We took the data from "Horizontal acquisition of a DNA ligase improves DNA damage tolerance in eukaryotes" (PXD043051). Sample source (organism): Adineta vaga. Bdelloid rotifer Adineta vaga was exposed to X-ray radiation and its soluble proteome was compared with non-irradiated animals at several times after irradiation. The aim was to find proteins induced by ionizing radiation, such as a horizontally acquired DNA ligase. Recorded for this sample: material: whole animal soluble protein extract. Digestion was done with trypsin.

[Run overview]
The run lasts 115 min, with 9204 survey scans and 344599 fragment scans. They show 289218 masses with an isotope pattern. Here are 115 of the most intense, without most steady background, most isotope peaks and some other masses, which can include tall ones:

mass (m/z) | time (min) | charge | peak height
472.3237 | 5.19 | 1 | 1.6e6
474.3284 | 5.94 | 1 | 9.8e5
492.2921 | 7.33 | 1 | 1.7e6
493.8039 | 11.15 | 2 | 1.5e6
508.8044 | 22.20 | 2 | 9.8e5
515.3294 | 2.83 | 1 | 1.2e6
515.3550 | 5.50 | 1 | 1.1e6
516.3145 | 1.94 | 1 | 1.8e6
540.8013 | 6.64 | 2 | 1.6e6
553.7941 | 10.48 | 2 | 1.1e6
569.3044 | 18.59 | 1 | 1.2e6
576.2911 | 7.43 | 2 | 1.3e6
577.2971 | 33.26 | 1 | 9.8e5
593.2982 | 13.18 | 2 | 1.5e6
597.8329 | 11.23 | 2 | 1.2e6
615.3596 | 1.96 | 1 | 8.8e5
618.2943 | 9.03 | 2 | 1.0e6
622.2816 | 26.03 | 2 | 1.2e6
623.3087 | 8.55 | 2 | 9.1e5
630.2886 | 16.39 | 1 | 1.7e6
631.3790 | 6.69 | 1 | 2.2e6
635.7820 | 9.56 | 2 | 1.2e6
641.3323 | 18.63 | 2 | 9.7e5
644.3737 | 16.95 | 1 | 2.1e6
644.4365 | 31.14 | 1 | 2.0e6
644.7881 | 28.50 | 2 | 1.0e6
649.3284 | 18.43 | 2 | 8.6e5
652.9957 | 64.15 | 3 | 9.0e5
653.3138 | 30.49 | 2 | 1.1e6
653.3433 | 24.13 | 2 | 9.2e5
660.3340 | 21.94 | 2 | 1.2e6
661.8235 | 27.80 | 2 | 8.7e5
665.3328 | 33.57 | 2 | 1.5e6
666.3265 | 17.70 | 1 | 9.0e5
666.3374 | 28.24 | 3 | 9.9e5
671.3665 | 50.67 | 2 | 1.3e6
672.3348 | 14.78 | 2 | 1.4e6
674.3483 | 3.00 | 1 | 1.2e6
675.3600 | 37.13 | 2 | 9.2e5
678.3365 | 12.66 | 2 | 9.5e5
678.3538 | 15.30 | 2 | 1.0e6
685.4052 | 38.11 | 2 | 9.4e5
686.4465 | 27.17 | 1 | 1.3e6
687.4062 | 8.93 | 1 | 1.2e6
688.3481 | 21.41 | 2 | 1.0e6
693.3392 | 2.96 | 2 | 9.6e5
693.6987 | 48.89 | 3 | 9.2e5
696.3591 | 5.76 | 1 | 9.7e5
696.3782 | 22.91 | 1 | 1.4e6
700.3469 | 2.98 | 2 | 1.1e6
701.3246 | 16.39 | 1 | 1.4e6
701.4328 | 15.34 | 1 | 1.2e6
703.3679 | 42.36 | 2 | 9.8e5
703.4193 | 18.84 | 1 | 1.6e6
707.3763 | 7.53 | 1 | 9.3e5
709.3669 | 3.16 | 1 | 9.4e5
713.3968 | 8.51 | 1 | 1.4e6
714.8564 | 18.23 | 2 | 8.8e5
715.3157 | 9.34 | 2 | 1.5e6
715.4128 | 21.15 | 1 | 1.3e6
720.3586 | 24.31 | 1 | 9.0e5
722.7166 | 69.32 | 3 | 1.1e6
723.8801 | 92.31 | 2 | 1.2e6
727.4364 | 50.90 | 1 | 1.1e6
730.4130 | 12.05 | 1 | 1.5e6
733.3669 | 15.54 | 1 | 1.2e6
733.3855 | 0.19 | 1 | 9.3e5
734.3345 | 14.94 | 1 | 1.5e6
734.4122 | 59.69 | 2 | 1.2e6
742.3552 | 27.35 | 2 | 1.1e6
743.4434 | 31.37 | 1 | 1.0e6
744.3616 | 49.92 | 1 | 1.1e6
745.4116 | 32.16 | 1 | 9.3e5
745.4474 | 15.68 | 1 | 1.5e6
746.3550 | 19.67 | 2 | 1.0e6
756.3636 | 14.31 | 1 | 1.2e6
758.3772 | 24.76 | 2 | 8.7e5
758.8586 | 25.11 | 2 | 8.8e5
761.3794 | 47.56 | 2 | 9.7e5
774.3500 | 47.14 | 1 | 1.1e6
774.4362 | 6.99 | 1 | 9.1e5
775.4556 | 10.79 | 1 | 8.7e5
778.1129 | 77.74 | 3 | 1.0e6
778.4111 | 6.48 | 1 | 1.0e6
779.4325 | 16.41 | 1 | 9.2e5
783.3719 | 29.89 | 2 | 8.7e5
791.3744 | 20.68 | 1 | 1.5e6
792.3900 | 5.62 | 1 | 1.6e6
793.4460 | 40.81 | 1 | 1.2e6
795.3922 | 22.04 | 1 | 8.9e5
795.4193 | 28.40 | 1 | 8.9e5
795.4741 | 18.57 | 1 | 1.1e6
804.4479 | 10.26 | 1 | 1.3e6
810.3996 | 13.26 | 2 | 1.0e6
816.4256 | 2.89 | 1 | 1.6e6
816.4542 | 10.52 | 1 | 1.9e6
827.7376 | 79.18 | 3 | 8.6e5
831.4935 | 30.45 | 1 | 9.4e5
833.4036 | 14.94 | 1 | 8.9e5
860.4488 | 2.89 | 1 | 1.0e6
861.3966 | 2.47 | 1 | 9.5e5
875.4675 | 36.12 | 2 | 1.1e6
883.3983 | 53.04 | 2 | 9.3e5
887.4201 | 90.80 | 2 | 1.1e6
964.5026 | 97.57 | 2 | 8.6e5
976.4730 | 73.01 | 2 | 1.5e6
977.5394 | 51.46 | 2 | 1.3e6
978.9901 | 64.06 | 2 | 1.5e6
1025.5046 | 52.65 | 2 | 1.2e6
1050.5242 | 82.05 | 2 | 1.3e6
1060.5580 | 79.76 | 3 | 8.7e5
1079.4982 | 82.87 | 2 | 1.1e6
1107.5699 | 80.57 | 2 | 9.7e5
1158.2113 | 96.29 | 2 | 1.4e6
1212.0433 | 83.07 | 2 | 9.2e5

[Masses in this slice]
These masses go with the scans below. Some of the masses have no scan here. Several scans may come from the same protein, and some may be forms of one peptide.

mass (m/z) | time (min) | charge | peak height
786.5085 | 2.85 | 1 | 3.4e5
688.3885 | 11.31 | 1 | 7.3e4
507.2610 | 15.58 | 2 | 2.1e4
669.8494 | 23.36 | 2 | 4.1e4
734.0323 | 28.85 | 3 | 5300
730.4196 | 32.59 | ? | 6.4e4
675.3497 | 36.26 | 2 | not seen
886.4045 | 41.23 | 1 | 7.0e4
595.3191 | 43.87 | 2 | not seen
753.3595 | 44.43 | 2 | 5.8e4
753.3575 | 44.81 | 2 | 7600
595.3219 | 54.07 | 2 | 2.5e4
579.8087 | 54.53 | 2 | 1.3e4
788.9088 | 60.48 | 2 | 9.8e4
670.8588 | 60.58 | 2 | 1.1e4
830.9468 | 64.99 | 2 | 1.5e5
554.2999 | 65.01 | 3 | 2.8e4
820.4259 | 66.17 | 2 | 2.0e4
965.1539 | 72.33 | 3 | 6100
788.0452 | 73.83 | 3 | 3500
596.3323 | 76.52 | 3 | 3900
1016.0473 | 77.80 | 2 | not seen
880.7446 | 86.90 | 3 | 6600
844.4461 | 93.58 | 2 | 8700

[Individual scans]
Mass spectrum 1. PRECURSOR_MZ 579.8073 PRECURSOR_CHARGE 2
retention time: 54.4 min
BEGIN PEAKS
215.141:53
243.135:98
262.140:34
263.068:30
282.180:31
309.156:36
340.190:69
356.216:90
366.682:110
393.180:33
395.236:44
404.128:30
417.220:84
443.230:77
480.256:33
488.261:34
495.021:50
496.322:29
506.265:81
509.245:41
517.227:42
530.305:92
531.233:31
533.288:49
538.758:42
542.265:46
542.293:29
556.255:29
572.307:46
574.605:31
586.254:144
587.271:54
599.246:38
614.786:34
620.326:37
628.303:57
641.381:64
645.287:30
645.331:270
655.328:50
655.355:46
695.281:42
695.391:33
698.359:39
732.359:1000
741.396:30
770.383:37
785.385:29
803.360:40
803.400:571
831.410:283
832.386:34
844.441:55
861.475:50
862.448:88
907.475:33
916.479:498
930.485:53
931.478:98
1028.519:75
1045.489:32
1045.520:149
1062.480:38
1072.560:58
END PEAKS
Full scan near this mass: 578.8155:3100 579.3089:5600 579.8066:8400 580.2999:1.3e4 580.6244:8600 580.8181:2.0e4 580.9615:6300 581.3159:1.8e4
Ions assigned: y6 = 732.36; y7 = 803.40; y8 = 916.48; y9 = 1045.52; internal PELMD = 586.25; y6(2+) = 366.68; b2 = 243.14; b3 = 356.22; y4 = 506.27; a2 = 215.14; y5-H2O(2+) = 309.16; y2 = 262.14; y3 = 393.18; internal LAP = 282.18; y7-H2O = 785.39
Sequence: IELAPELMDK
How sure: firm
Probably mixed in: LNVWDIGGQR [z=2] - y4 = 417.22; y5 = 530.31; y6 = 645.33; b6 = 741.40; y7 = 831.41; y8 = 930.49

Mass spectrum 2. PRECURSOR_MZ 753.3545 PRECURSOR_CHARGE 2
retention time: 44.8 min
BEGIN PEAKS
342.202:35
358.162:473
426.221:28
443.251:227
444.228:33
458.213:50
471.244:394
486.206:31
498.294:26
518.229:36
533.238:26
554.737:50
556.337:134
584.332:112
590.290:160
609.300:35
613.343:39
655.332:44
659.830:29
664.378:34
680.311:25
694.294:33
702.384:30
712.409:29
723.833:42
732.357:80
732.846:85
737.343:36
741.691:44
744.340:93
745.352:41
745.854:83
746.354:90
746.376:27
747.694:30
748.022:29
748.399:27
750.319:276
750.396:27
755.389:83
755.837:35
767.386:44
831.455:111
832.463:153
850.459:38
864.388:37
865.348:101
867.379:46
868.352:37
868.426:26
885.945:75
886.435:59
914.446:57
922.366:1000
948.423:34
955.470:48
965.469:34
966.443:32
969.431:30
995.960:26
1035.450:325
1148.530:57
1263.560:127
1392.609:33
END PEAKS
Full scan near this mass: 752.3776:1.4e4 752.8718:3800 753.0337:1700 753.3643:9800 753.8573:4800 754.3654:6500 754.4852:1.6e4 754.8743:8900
Ions assigned: y9 = 922.37; b3 = 358.16; b4 = 471.24; y10 = 1035.45; y7 = 750.32; a4 = 443.25; y6 = 590.29; a5 = 556.34; y12 = 1263.56; b5 = 584.33; y8 = 865.35; p-H2O(2+) = 744.34; y11 = 1148.53; y10(2+) = 518.23; internal DLI = 342.20; y13 = 1392.61
Sequence: IEDLIGDC(cam)GGDSVR
How sure: firm

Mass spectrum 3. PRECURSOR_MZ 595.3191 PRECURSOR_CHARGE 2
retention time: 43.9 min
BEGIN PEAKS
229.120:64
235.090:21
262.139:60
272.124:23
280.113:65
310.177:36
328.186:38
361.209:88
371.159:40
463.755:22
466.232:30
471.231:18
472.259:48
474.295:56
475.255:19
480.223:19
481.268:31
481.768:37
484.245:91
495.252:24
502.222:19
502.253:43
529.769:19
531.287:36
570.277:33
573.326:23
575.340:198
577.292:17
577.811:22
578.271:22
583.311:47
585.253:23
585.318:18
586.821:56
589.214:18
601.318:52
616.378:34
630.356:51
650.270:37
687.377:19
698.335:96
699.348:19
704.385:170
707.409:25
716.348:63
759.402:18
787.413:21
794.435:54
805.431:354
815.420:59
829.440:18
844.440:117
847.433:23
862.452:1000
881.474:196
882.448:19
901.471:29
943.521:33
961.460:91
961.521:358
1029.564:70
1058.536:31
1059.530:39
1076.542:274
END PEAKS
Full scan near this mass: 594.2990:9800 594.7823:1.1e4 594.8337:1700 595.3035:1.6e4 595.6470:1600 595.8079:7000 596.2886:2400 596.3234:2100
Ions assigned: y8 = 862.45; y9 = 961.52; y7 = 805.43; y10 = 1076.54; y5 = 575.34; y6 = 704.39; y8-H2O = 844.44; b7-H2O = 698.34; y3 = 361.21; b2 = 229.12; b7 = 716.35; y2 = 262.14; y4 = 474.30; y9-H2O(2+) = 472.26; y10-NH3 = 1059.53; b3 = 328.19; y9(2+)+i = 481.77; b3-H2O = 310.18; y9-H2O = 943.52; y9(2+) = 481.27; y10-H2O = 1058.54; internal DVG = 272.12; y7-H2O = 787.41; y10-H2O(2+) = 529.77; b8 = 829.44
Sequence: LDVGTETLVDK
How sure: firm

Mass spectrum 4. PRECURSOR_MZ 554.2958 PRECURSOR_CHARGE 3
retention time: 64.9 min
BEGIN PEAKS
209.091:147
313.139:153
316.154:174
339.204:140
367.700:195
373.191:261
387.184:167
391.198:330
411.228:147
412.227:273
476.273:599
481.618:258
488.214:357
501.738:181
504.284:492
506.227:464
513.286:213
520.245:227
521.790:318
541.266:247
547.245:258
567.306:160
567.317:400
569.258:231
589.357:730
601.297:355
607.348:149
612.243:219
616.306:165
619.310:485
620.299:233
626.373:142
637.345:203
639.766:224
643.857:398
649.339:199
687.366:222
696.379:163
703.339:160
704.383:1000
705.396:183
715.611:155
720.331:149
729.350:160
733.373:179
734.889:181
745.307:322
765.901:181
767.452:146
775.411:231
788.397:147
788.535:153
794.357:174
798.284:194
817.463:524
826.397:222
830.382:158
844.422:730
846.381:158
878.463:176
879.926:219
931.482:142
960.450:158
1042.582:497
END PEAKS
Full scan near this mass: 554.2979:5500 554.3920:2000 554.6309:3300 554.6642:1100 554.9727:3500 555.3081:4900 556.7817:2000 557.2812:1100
Ions assigned: none
Sequence: no peptide assigned

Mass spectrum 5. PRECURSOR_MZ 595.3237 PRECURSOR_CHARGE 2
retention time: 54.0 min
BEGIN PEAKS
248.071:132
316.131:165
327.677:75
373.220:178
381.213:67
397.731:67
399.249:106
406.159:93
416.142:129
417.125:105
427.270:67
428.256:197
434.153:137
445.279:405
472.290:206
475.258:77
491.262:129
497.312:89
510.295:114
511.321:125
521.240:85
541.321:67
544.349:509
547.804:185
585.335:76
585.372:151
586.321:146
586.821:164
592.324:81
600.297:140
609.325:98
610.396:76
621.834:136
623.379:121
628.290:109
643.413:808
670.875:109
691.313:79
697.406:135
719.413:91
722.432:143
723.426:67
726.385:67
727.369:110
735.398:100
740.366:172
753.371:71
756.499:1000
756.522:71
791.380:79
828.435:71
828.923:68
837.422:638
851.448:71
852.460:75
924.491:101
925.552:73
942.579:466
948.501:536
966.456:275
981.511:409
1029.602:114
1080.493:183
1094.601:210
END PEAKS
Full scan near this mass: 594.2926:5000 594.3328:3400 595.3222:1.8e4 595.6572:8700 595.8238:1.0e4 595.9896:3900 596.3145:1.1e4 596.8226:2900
Ions assigned: y7 = 756.50; y6 = 643.41; y5 = 544.35; y8 = 942.58; y4 = 445.28; y4-NH3 = 428.26; p-NH3(2+) = 586.82; p-H2O(2+) = 586.32; b3 = 434.15; b2 = 248.07; b3-H2O = 416.14; y9 = 1029.60; b6-H2O = 727.37; b5-H2O = 628.29; a3 = 406.16; y8-NH3 = 925.55; y4-H2O = 427.27
Sequence: C(cam)SWLVVQAVK
How sure: firm

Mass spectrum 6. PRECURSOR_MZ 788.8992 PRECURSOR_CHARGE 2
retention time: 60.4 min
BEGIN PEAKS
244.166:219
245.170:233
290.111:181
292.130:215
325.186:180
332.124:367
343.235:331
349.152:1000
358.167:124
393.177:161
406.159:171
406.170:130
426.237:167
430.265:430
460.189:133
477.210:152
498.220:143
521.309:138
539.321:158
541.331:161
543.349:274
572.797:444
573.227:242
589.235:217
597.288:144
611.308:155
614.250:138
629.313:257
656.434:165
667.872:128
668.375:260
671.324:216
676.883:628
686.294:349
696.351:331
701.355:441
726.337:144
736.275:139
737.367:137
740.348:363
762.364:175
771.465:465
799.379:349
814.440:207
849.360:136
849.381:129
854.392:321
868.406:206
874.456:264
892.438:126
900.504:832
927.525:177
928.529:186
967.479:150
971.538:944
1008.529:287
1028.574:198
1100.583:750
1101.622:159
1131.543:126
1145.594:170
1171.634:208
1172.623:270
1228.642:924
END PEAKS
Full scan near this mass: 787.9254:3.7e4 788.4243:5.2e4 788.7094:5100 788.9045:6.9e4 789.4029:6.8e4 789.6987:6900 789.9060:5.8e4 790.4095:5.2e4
Ions assigned: b3 = 349.15; y9 = 971.54; y12 = 1228.64; y8 = 900.50; y10 = 1100.58; y7 = 771.47; y4 = 430.27; b3-NH3 = 332.12; y13(2+) = 696.35; y3 = 343.24; y5 = 543.35; y2 = 244.17; internal AYG = 292.13; y11 = 1171.63; y6 = 656.43; b5 = 477.21; b5-NH3 = 460.19; b4 = 406.17
Sequence: NAYGAEAEDLLSVPK
How sure: firm

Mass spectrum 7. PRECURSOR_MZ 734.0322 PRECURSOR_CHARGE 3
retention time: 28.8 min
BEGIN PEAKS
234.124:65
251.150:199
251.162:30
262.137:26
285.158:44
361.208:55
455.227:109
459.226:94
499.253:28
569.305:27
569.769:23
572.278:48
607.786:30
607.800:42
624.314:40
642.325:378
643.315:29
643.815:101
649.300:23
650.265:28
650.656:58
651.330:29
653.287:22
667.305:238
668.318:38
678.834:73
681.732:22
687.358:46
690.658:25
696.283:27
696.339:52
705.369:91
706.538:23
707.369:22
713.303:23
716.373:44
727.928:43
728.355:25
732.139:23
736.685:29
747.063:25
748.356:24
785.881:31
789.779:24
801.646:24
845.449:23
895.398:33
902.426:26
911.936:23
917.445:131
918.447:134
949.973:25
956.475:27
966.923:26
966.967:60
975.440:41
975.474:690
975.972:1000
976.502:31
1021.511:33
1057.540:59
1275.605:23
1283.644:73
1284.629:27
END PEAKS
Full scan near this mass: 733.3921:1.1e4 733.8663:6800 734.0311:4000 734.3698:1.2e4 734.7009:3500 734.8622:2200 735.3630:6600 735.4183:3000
Ions assigned: y18(2+)+i = 975.97; y18(2+) = 975.47; y12(2+) = 642.33; internal PDKNPD = 667.31; b2 = 251.15; y17-NH3(2+) = 918.45; b8 = 917.45; internal PDKN = 455.23; b8(2+) = 459.23; b6 = 705.37; y12 = 1283.64; b13(2+) = 678.83; y18-NH3(2+) = 966.97; y10 = 1057.54; y18(3+) = 650.66; y3 = 361.21; y19(3+) = 696.34; b10(2+) = 572.28; b6-H2O = 687.36; y6 = 716.37; y5(2+) = 285.16; b11(2+) = 607.80; b12(2+) = 643.32; y5 = 569.31; y2 = 262.14; p-NH3(3+) = 728.36; y14(2+) = 748.36; b17-NH3(2+) = 911.94
Sequence: LHPDKNPDPEAAAQFHAVDK
How sure: firm

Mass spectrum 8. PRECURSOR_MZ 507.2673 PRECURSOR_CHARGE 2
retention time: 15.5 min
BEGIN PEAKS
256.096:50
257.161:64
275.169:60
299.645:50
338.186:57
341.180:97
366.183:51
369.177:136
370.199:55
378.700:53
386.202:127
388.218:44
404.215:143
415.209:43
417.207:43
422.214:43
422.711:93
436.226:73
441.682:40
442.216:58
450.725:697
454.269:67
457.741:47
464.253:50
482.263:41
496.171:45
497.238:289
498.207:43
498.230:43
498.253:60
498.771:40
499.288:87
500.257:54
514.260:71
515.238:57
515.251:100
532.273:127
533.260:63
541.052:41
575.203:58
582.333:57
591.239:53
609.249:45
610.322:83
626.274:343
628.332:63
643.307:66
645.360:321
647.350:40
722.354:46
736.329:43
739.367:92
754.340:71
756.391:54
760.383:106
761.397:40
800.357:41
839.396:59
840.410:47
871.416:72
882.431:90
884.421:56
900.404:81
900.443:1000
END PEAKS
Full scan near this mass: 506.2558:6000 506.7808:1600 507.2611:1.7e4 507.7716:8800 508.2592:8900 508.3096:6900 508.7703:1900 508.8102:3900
Ions assigned: y8 = 900.44; y8(2+) = 450.73; y5 = 645.36; y3 = 404.22; b4 = 369.18; y3-H2O = 386.20; y4 = 532.27; y6 = 760.38; y4-NH3 = 515.25; a4 = 341.18; b7 = 739.37; y8-H2O = 882.43; b6 = 610.32; y4-H2O = 514.26; a5 = 454.27; y2-H2O = 257.16; y5-NH3 = 628.33; y2 = 275.17; y8-NH3(2+) = 442.22; b5-H2O = 464.25; y7(2+) = 422.21; b5 = 482.26
Sequence: IGT(-h2o)DIQEQK
How sure: good

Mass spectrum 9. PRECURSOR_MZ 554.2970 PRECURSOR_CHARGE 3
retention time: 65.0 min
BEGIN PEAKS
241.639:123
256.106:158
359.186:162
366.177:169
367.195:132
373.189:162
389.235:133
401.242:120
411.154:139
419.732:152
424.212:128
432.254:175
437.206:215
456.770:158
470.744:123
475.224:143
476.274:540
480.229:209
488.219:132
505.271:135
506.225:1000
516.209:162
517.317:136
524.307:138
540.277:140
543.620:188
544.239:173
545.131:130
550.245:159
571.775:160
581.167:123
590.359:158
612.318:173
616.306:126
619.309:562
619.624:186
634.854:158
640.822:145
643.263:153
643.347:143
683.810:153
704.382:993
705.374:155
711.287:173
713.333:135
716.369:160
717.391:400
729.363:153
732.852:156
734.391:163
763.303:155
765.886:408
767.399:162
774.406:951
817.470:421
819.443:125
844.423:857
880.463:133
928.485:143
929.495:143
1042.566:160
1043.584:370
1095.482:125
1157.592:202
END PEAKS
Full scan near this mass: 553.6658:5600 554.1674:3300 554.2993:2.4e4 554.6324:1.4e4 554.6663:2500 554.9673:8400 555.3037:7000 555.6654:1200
Ions assigned: none
Sequence: no reliable match

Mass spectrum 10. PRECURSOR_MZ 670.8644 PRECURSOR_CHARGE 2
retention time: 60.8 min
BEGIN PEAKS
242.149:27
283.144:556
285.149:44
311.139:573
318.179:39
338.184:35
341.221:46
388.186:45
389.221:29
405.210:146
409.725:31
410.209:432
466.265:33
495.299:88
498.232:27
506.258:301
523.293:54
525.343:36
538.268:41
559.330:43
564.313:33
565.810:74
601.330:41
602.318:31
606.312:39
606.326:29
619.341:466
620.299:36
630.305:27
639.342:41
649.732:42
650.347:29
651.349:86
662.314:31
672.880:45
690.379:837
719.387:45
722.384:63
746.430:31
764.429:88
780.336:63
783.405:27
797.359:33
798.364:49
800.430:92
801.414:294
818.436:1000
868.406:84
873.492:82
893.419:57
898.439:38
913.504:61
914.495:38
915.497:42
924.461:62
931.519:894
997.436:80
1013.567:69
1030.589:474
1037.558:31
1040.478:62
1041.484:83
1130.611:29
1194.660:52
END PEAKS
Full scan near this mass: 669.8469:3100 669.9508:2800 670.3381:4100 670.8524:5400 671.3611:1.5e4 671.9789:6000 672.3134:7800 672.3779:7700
Ions assigned: none
Sequence: unknown

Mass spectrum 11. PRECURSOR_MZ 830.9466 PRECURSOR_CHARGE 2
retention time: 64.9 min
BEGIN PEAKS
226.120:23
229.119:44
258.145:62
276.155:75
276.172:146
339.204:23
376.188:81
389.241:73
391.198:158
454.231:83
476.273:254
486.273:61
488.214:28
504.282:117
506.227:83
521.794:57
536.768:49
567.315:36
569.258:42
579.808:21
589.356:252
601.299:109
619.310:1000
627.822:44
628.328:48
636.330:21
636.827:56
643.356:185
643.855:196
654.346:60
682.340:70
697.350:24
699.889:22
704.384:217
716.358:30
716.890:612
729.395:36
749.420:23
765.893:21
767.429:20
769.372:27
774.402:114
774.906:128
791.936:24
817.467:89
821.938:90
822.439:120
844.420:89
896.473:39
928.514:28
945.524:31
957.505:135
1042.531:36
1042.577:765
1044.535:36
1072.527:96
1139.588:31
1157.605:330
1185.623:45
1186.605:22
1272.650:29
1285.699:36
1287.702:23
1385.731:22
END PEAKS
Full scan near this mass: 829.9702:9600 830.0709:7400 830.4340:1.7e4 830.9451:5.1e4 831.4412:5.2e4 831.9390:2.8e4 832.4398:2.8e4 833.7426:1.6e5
Ions assigned: y12(2+) = 716.89; y10 = 1157.61; y4 = 476.27; y11(2+)+i = 643.86; y11(2+) = 643.36; internal DFK = 391.20; y13(2+)+i = 774.91; p-NH3(2+) = 822.44; b4 = 504.28; y13(2+) = 774.40; p-H2O(2+) = 821.94; internal PQID = 454.23; b3 = 376.19; y2 = 276.16; y3 = 389.24; y2-H2O = 258.15; b11(2+) = 636.83; b11-H2O(2+)+i = 628.33; b10 = 1185.62; b11-H2O(2+) = 627.82; b2 = 229.12; y11 = 1285.70; y10-H2O = 1139.59; b11 = 1272.65; internal PQI = 339.20; b12 = 1385.73; y13-NH3(2+) = 765.89
Sequence: LDFKEPQIDVSIEK
How sure: good

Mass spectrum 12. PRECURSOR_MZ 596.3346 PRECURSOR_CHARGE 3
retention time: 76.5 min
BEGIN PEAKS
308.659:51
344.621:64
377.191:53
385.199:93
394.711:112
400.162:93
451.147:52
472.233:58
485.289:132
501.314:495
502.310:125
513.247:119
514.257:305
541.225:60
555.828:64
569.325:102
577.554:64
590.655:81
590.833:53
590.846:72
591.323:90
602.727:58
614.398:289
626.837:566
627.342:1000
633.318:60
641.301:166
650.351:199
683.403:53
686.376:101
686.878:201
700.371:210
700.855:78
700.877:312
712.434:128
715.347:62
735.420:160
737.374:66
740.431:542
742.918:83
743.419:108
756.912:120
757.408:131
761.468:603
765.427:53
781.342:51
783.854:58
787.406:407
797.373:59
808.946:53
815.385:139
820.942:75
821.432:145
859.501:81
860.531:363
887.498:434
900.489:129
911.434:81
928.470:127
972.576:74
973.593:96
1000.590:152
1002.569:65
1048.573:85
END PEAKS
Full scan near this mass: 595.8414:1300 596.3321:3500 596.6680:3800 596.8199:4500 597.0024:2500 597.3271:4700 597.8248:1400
Ions assigned: b5 = 627.34; b10(2+) = 626.84; b6 = 740.43; b7 = 887.50; y6 = 787.41; b11(2+)+i = 700.88; b4 = 514.26; b11(2+) = 700.37; y5 = 650.35; b8 = 1000.59; b12(2+)+i = 757.41; y7 = 900.49; a6 = 712.43; b12(2+) = 756.91; internal FLHD = 513.25; b9(2+) = 569.33; y11-NH3(2+) = 686.38; y6-H2O(2+) = 385.20; internal HDF = 400.16; p-NH3(3+) = 590.66; a7 = 859.50; b13(2+) = 820.94; y5-NH3 = 633.32
Sequence: LREDLLFLHDFLQK
How sure: firm

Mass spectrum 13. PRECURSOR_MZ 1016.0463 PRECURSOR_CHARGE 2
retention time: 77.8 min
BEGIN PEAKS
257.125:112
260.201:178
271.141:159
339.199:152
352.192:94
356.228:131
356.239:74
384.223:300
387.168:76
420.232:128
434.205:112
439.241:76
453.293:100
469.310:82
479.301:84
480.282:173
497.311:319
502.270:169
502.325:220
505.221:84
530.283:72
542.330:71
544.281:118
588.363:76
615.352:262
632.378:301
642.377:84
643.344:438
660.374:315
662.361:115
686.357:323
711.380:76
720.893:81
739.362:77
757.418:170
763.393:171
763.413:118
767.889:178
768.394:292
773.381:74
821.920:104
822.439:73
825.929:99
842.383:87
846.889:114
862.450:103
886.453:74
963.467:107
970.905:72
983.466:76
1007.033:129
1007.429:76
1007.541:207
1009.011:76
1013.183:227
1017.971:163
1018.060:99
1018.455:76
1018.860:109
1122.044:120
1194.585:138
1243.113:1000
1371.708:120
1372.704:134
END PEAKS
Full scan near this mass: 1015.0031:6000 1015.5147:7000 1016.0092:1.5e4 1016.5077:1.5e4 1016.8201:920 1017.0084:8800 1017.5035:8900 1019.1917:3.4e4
Ions assigned: b6-NH3 = 643.34; y11(2+) = 686.36; b5 = 497.31; b6 = 660.37; a6 = 632.38; b4 = 384.22; y12(2+)+i = 768.39; y4 = 502.33; p-NH3(2+) = 1007.54; y2 = 260.20; y12(2+) = 767.89; b5-NH3 = 480.28; y6 = 763.39; b7 = 757.42; b3 = 271.14; y11+i = 1372.70; a4 = 356.23; p-H2O(2+) = 1007.03; y11 = 1371.71; y5 = 662.36; b14(2+) = 821.92; b5-H2O = 479.30; b15(2+) = 886.45
Sequence: GNVLLYPFQHVTC(cam)LELK
How sure: firm

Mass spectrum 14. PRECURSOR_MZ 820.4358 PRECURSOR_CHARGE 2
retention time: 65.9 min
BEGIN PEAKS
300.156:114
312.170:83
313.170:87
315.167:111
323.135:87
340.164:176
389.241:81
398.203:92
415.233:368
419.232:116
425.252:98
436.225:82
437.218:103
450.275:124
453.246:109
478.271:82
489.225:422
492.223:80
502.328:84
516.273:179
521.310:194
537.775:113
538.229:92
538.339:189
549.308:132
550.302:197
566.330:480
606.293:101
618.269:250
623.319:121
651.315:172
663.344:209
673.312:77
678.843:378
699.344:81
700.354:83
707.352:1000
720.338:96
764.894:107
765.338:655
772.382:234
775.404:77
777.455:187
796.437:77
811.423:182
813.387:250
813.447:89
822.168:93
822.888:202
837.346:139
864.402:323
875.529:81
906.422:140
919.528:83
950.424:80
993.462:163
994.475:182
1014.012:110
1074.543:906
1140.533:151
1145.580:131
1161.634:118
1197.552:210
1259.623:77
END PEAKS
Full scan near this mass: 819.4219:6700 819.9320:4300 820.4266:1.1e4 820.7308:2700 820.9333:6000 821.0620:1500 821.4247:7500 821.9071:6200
Ions assigned: y13(2+) = 707.35; y9 = 1074.54; y6 = 765.34; b6 = 566.33; y4 = 489.23; y12(2+) = 678.84; y7 = 864.40; y5 = 618.27; a6 = 538.34; internal GPNA = 340.16; b6-NH3 = 549.31; y10 = 1145.58; y9(2+) = 537.78; b5-NH3 = 478.27; b9 = 875.53; y11 = 1259.62
Sequence: LIGPNAPIVFEPGC(cam)R
How sure: firm

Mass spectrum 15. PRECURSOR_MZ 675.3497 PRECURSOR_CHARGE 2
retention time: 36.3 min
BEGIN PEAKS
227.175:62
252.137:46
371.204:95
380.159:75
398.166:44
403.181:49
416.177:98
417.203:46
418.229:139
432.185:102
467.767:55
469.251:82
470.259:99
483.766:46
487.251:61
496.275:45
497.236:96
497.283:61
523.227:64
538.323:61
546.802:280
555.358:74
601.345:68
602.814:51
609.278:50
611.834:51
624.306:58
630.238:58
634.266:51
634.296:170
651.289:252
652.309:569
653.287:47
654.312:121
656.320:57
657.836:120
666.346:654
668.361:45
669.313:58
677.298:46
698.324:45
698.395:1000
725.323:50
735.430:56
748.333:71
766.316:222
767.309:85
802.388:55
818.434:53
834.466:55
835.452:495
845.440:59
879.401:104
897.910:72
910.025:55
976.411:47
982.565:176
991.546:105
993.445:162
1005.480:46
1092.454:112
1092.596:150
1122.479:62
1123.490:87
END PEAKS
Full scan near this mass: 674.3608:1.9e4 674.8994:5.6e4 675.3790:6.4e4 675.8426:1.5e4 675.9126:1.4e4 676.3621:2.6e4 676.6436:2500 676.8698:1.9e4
Ions assigned: y6 = 698.40; p-H2O(2+) = 666.35; b6 = 652.31; y7 = 835.45; y10(2+) = 546.80; b6-H2O = 634.30; y10 = 1092.60; y7(2+) = 418.23; y9 = 991.55; b4 = 416.18; b5-H2O = 497.24; y5 = 601.35; y8(2+) = 467.77; y7-NH3 = 818.43; b9 = 1005.48; y9(2+) = 496.28; b4-H2O = 398.17
Sequence: EQTGVHPQQIGR
How sure: firm

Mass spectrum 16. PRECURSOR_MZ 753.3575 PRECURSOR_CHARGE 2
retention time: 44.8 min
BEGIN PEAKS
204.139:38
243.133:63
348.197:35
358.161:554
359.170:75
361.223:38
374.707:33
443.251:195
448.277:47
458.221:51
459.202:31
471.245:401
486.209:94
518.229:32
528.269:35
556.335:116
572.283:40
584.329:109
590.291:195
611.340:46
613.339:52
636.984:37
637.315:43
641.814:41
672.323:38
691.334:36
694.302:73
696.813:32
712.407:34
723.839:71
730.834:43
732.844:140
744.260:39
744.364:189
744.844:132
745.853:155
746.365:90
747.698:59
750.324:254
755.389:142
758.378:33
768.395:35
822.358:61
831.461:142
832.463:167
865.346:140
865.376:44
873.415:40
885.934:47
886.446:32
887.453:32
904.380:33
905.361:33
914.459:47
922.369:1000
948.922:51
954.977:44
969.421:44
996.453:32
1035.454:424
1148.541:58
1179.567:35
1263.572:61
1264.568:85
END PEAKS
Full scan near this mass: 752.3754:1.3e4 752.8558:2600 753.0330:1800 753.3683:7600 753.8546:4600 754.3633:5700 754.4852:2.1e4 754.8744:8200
The same precursor as scan 2 and at about the same time. Shared peaks include that scan's y6, y7, y8, y9, y10, y10(2+), y11 and y12.
Ions assigned: y9 = 922.37; b3 = 358.16; y10 = 1035.45; b4 = 471.25; y7 = 750.32; a4 = 443.25; y6 = 590.29; y8 = 865.35; p-NH3(2+) = 744.84; a5 = 556.34; b5 = 584.33; y12+i = 1264.57; b2 = 243.13; y12 = 1263.57; y11 = 1148.54; y6-H2O = 572.28; y3 = 361.22; y10(2+) = 518.23; y13(2+) = 696.81
Sequence: IEDLIGDC(cam)GGDSVR
How sure: good

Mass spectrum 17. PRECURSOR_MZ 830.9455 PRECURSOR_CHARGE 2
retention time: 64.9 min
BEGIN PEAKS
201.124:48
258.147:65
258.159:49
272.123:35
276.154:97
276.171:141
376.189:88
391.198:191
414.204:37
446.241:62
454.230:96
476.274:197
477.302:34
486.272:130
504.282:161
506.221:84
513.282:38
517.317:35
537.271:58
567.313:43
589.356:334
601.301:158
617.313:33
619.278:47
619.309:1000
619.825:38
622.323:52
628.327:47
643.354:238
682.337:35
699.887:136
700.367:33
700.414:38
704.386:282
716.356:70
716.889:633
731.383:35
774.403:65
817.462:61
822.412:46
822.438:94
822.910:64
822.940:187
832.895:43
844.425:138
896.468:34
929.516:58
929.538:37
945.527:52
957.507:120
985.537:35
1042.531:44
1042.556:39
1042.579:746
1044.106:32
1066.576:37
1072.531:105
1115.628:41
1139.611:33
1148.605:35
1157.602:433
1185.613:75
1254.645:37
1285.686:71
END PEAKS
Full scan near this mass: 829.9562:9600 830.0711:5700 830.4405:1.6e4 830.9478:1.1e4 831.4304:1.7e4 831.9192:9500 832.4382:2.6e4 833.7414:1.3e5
Ions assigned: none
Sequence: unassigned

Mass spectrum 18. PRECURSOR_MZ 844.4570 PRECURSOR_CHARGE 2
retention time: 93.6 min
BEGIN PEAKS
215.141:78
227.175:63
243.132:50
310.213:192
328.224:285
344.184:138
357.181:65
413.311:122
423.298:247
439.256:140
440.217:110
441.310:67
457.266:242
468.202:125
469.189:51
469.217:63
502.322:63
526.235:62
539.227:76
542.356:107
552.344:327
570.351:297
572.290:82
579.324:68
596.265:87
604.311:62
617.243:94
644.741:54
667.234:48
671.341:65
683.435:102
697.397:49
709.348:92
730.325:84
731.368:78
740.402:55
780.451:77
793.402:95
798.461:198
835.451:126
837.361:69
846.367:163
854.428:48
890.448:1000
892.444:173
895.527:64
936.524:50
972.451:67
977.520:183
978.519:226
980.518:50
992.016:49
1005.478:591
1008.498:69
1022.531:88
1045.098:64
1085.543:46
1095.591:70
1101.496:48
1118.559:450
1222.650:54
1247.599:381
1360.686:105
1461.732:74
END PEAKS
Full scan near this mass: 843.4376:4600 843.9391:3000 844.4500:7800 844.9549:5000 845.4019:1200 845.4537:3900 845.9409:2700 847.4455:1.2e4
Ions assigned: y7 = 890.45; y8 = 1005.48; y9 = 1118.56; y10 = 1247.60; b5-H2O = 552.34; b5 = 570.35; b3 = 328.22; b4-H2O = 423.30; internal LTIE = 457.27; b7 = 798.46; b3-H2O = 310.21; internal TIE = 344.18; p-H2O(2+) = 835.45; a4 = 413.31; a5 = 542.36; y11 = 1360.69; b6 = 683.44; y6 = 793.40; internal LT = 215.14; y12(2+) = 731.37; b7-H2O = 780.45; y12 = 1461.73; b4 = 441.31; b2 = 227.18; y4 = 502.32; internal IE = 243.13
Sequence: LLTIEIDPMC(cam)LIEK
How sure: firm

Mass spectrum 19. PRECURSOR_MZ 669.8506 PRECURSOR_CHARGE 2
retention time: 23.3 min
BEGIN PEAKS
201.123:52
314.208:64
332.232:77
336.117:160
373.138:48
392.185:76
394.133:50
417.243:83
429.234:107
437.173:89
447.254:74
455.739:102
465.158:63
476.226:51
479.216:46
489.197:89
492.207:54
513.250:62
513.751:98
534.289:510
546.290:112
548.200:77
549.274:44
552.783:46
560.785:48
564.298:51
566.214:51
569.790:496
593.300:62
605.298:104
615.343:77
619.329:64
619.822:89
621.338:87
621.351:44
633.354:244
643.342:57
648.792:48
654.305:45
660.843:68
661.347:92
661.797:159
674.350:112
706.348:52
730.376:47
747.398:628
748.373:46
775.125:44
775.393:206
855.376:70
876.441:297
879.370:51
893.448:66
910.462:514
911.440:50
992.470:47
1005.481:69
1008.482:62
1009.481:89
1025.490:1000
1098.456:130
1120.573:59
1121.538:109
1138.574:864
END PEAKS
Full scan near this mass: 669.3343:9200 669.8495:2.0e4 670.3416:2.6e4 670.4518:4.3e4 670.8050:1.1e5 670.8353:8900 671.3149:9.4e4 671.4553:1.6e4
Ions assigned: y9 = 1025.49; y10 = 1138.57; y7 = 747.40; y8 = 910.46; y5 = 534.29; y10(2+) = 569.79; y6 = 633.35; y10-NH3 = 1121.54; b4 = 429.23; y8(2+) = 455.74; p-H2O(2+)+i = 661.35; y3 = 332.23; y6-H2O = 615.34; internal IDY = 392.19; y4 = 447.25; p-H2O(2+) = 660.84; y8-NH3 = 893.45; y11(2+) = 619.33; b3 = 314.21; y9(2+) = 513.25; y10-H2O = 1120.57; internal DYNV = 492.21; b6 = 706.35; b2 = 201.12; y10-H2O(2+) = 560.79; y7-NH3 = 730.38
Sequence: TVIDYNVSDGKK
How sure: firm

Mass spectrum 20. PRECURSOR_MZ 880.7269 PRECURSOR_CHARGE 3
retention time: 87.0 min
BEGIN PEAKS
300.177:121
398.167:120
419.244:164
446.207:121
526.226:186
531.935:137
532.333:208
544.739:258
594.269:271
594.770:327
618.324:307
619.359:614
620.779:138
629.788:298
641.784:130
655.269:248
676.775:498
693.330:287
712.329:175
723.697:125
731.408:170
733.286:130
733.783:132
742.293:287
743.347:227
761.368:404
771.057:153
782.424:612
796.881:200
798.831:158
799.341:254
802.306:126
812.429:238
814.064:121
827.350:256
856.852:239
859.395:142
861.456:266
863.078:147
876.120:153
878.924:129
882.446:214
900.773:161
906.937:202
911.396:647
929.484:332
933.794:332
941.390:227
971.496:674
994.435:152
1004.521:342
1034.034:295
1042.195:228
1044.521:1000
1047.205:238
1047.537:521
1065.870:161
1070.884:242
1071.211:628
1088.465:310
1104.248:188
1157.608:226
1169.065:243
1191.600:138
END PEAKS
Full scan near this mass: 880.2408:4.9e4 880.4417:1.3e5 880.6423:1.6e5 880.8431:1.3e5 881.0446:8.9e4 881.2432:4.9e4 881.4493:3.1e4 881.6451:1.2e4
Ions assigned: y8 = 1044.52; b7 = 911.40; y5 = 619.36; y6 = 782.42; b11(2+) = 676.78; y7 = 929.48; y11-H2O(2+) = 693.33; b12(2+) = 742.29; y9 = 1157.61; y4 = 532.33; y3 = 419.24; b13(2+) = 798.83; y16(2+) = 994.44; b12-NH3(2+) = 733.78; b12-H2O(2+) = 733.29
Sequence: LEC(cam)HIEEPNDDMIDFYSIMIR
How sure: firm

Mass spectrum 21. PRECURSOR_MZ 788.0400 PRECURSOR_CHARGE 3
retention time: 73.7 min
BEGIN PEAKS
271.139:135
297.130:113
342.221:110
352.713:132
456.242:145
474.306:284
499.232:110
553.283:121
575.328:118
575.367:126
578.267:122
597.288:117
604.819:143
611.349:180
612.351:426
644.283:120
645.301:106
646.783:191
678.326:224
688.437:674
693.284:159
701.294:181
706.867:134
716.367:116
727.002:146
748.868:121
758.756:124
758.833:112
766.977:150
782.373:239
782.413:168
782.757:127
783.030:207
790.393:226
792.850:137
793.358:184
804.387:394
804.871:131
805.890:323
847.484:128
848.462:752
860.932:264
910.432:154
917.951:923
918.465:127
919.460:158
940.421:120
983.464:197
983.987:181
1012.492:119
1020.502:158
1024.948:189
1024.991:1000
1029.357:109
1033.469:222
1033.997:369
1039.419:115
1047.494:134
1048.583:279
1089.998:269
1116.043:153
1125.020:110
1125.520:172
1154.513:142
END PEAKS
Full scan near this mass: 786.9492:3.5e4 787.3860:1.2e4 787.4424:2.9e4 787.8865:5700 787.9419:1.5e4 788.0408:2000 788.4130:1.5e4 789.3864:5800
Ions assigned: y7 = 848.46; y6 = 688.44; y4 = 474.31; y9 = 1048.58; p-NH3(3+) = 782.37; b12(2+) = 701.29; y19(2+)+i = 1125.52; y10(2+) = 604.82; b10 = 1154.51; y19(2+) = 1125.02
Sequence: IAIC(cam)SDHEDIC(cam)SLC(cam)LTVLSR
How sure: good

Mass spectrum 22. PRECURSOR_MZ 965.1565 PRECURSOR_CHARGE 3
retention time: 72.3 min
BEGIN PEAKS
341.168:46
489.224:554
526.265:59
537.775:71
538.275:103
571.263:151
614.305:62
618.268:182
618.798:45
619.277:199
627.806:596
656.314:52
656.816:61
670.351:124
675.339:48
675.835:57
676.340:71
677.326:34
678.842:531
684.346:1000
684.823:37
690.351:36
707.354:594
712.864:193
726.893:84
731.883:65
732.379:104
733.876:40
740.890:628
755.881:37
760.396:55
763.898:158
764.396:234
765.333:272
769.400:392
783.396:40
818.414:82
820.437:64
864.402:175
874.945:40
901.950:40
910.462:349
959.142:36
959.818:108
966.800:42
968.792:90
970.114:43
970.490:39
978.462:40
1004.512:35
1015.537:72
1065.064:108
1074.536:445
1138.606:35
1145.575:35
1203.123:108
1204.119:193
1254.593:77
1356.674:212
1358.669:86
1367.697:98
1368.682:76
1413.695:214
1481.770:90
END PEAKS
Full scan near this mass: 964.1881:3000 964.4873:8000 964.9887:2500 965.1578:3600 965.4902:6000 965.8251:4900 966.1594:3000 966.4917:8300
Relative to scan 14, the neutral mass is about 1253.59 Da heavier. Shared peaks include scan 14's y5, y6, y7, y9, y9(2+), y10, y12(2+) and y13(2+).
Ions assigned: b15(2+) = 684.35; b16(2+) = 740.89; b14(2+) = 627.81; y13(2+) = 707.35; y4 = 489.22; y12(2+) = 678.84; y9 = 1074.54; b17(2+) = 769.40; b11 = 910.46; y6 = 765.33; y14(2+)+i = 764.40; y13 = 1413.70; y12 = 1356.67; y5 = 618.27; y7 = 864.40; y14(2+) = 763.90; b13(2+) = 571.26; b25(2+) = 1203.12; b23(2+) = 1065.06; b16-NH3(2+) = 732.38; b15 = 1367.70; b14 = 1254.59; b22(2+) = 1015.54; y9(2+) = 537.78; b15-NH3(2+)+i = 676.34; b16-H2O(2+) = 731.88; y15(2+) = 820.44; b15-NH3(2+) = 675.84; b17-H2O(2+) = 760.40; b15-H2O(2+) = 675.34; b14-H2O(2+) = 618.80; b19(2+) = 874.95; b20-NH3(2+) = 901.95; p-H2O(3+) = 959.14; y10 = 1145.58; b24(2+) = 1138.61
Sequence: GNARPTGGAGAC(cam)ALLIGPNAPIVFEPGC(cam)R
How sure: good

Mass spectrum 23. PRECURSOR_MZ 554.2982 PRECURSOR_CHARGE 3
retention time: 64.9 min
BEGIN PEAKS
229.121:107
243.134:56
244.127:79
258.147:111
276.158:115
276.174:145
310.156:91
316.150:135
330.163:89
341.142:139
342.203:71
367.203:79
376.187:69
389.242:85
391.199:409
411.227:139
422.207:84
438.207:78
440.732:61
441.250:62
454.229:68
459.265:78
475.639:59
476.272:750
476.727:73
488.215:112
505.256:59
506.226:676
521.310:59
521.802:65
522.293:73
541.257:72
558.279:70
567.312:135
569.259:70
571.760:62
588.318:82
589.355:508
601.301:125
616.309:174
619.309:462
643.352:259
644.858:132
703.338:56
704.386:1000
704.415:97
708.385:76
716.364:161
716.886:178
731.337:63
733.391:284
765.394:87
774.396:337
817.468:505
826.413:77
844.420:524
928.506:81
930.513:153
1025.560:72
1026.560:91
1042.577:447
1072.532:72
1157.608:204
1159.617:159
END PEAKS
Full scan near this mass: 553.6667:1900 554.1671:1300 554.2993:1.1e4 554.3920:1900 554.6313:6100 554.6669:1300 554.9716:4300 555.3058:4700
Ions assigned: none
Sequence: no peptide assigned

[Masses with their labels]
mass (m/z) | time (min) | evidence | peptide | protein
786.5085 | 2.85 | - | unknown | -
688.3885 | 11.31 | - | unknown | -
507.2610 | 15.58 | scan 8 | IGT(-h2o)DIQEQK | Farnesyl pyrophosphate synthase (A0A814J8P4)
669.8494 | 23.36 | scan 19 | TVIDYNVSDGKK | Farnesyl pyrophosphate synthase (A0A814J8P4)
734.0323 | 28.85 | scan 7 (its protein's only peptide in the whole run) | LHPDKNPDPEAAAQFHAVDK | J domain-containing protein (A0A814FA27) (rests on one peptide)
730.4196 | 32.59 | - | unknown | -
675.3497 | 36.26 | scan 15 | EQTGVHPQQIGR | Hydroxymethylglutaryl-CoA synthase (A0A816AWW6)
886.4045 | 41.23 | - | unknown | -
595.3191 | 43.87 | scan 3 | LDVGTETLVDK | Hydroxymethylglutaryl-CoA synthase (A0A816AWW6)
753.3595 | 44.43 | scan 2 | IEDLIGDC(cam)GGDSVR | PLEKHM2 PH domain-containing protein (A0A814PFH2)
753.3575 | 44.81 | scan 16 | IEDLIGDC(cam)GGDSVR | PLEKHM2 PH domain-containing protein (A0A814PFH2)
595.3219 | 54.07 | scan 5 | C(cam)SWLVVQAVK | Farnesyl pyrophosphate synthase (A0A814J8P4)
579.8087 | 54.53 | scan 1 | IELAPELMDK | Hydroxymethylglutaryl-CoA synthase (A0A816AWW6)
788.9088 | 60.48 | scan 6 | NAYGAEAEDLLSVPK | ATP synthase-coupling factor 6, mitochondrial (A0A819CTW6)
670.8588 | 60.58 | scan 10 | unknown | -
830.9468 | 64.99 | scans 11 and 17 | LDFKEPQIDVSIEK | a variant or close relative of ATP synthase-coupling factor 6, mitochondrial (A0A819CTW6)
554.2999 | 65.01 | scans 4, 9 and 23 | unknown | -
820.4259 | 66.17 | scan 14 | LIGPNAPIVFEPGC(cam)R | Hydroxymethylglutaryl-CoA synthase (A0A816AWW6)
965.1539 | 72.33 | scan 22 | GNARPTGGAGAC(cam)ALLIGPNAPIVFEPGC(cam)R | Hydroxymethylglutaryl-CoA synthase (A0A816AWW6)
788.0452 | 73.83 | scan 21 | IAIC(cam)SDHEDIC(cam)SLC(cam)LTVLSR | Hydroxymethylglutaryl-CoA synthase (A0A816AWW6)
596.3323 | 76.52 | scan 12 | LREDLLFLHDFLQK | PLEKHM2 PH domain-containing protein (A0A814PFH2)
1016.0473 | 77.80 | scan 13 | GNVLLYPFQHVTC(cam)LELK | PLEKHM2 PH domain-containing protein (A0A814PFH2)
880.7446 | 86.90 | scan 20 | LEC(cam)HIEEPNDDMIDFYSIMIR | PLEKHM2 PH domain-containing protein (A0A814PFH2)
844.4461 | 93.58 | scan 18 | LLTIEIDPMC(cam)LIEK | PLEKHM2 PH domain-containing protein (A0A814PFH2)

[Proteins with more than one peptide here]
- Scans 1, 3, 14, 15, 21 and 22: 6 peptides of Hydroxymethylglutaryl-CoA synthase (EDS130_LOCUS23672, A0A816AWW6, Adineta ricciae). These scans cover residues 52-71, 74-96, 162-190 and 416-425 of its 502 residues.
- Scans 2, 12, 13, 16, 18 and 20: 5 peptides of PLEKHM2 PH domain-containing protein (XAT740_LOCUS18507, A0A814PFH2, Adineta ricciae). These scans cover residues 88-101, 116-132, 161-174, 578-591 and 880-900 of its 1021 residues.
- Scans 5, 8 and 19: 3 peptides of Farnesyl pyrophosphate synthase (EDS130_LOCUS16569, A0A814J8P4, Adineta ricciae). These scans cover residues 282-293 and 483-501 of its 582 residues.
- Scans 6 and 11: 2 peptides of ATP synthase-coupling factor 6, mitochondrial (BJG266_LOCUS1190, A0A819CTW6, Adineta steineri) or of its close relatives.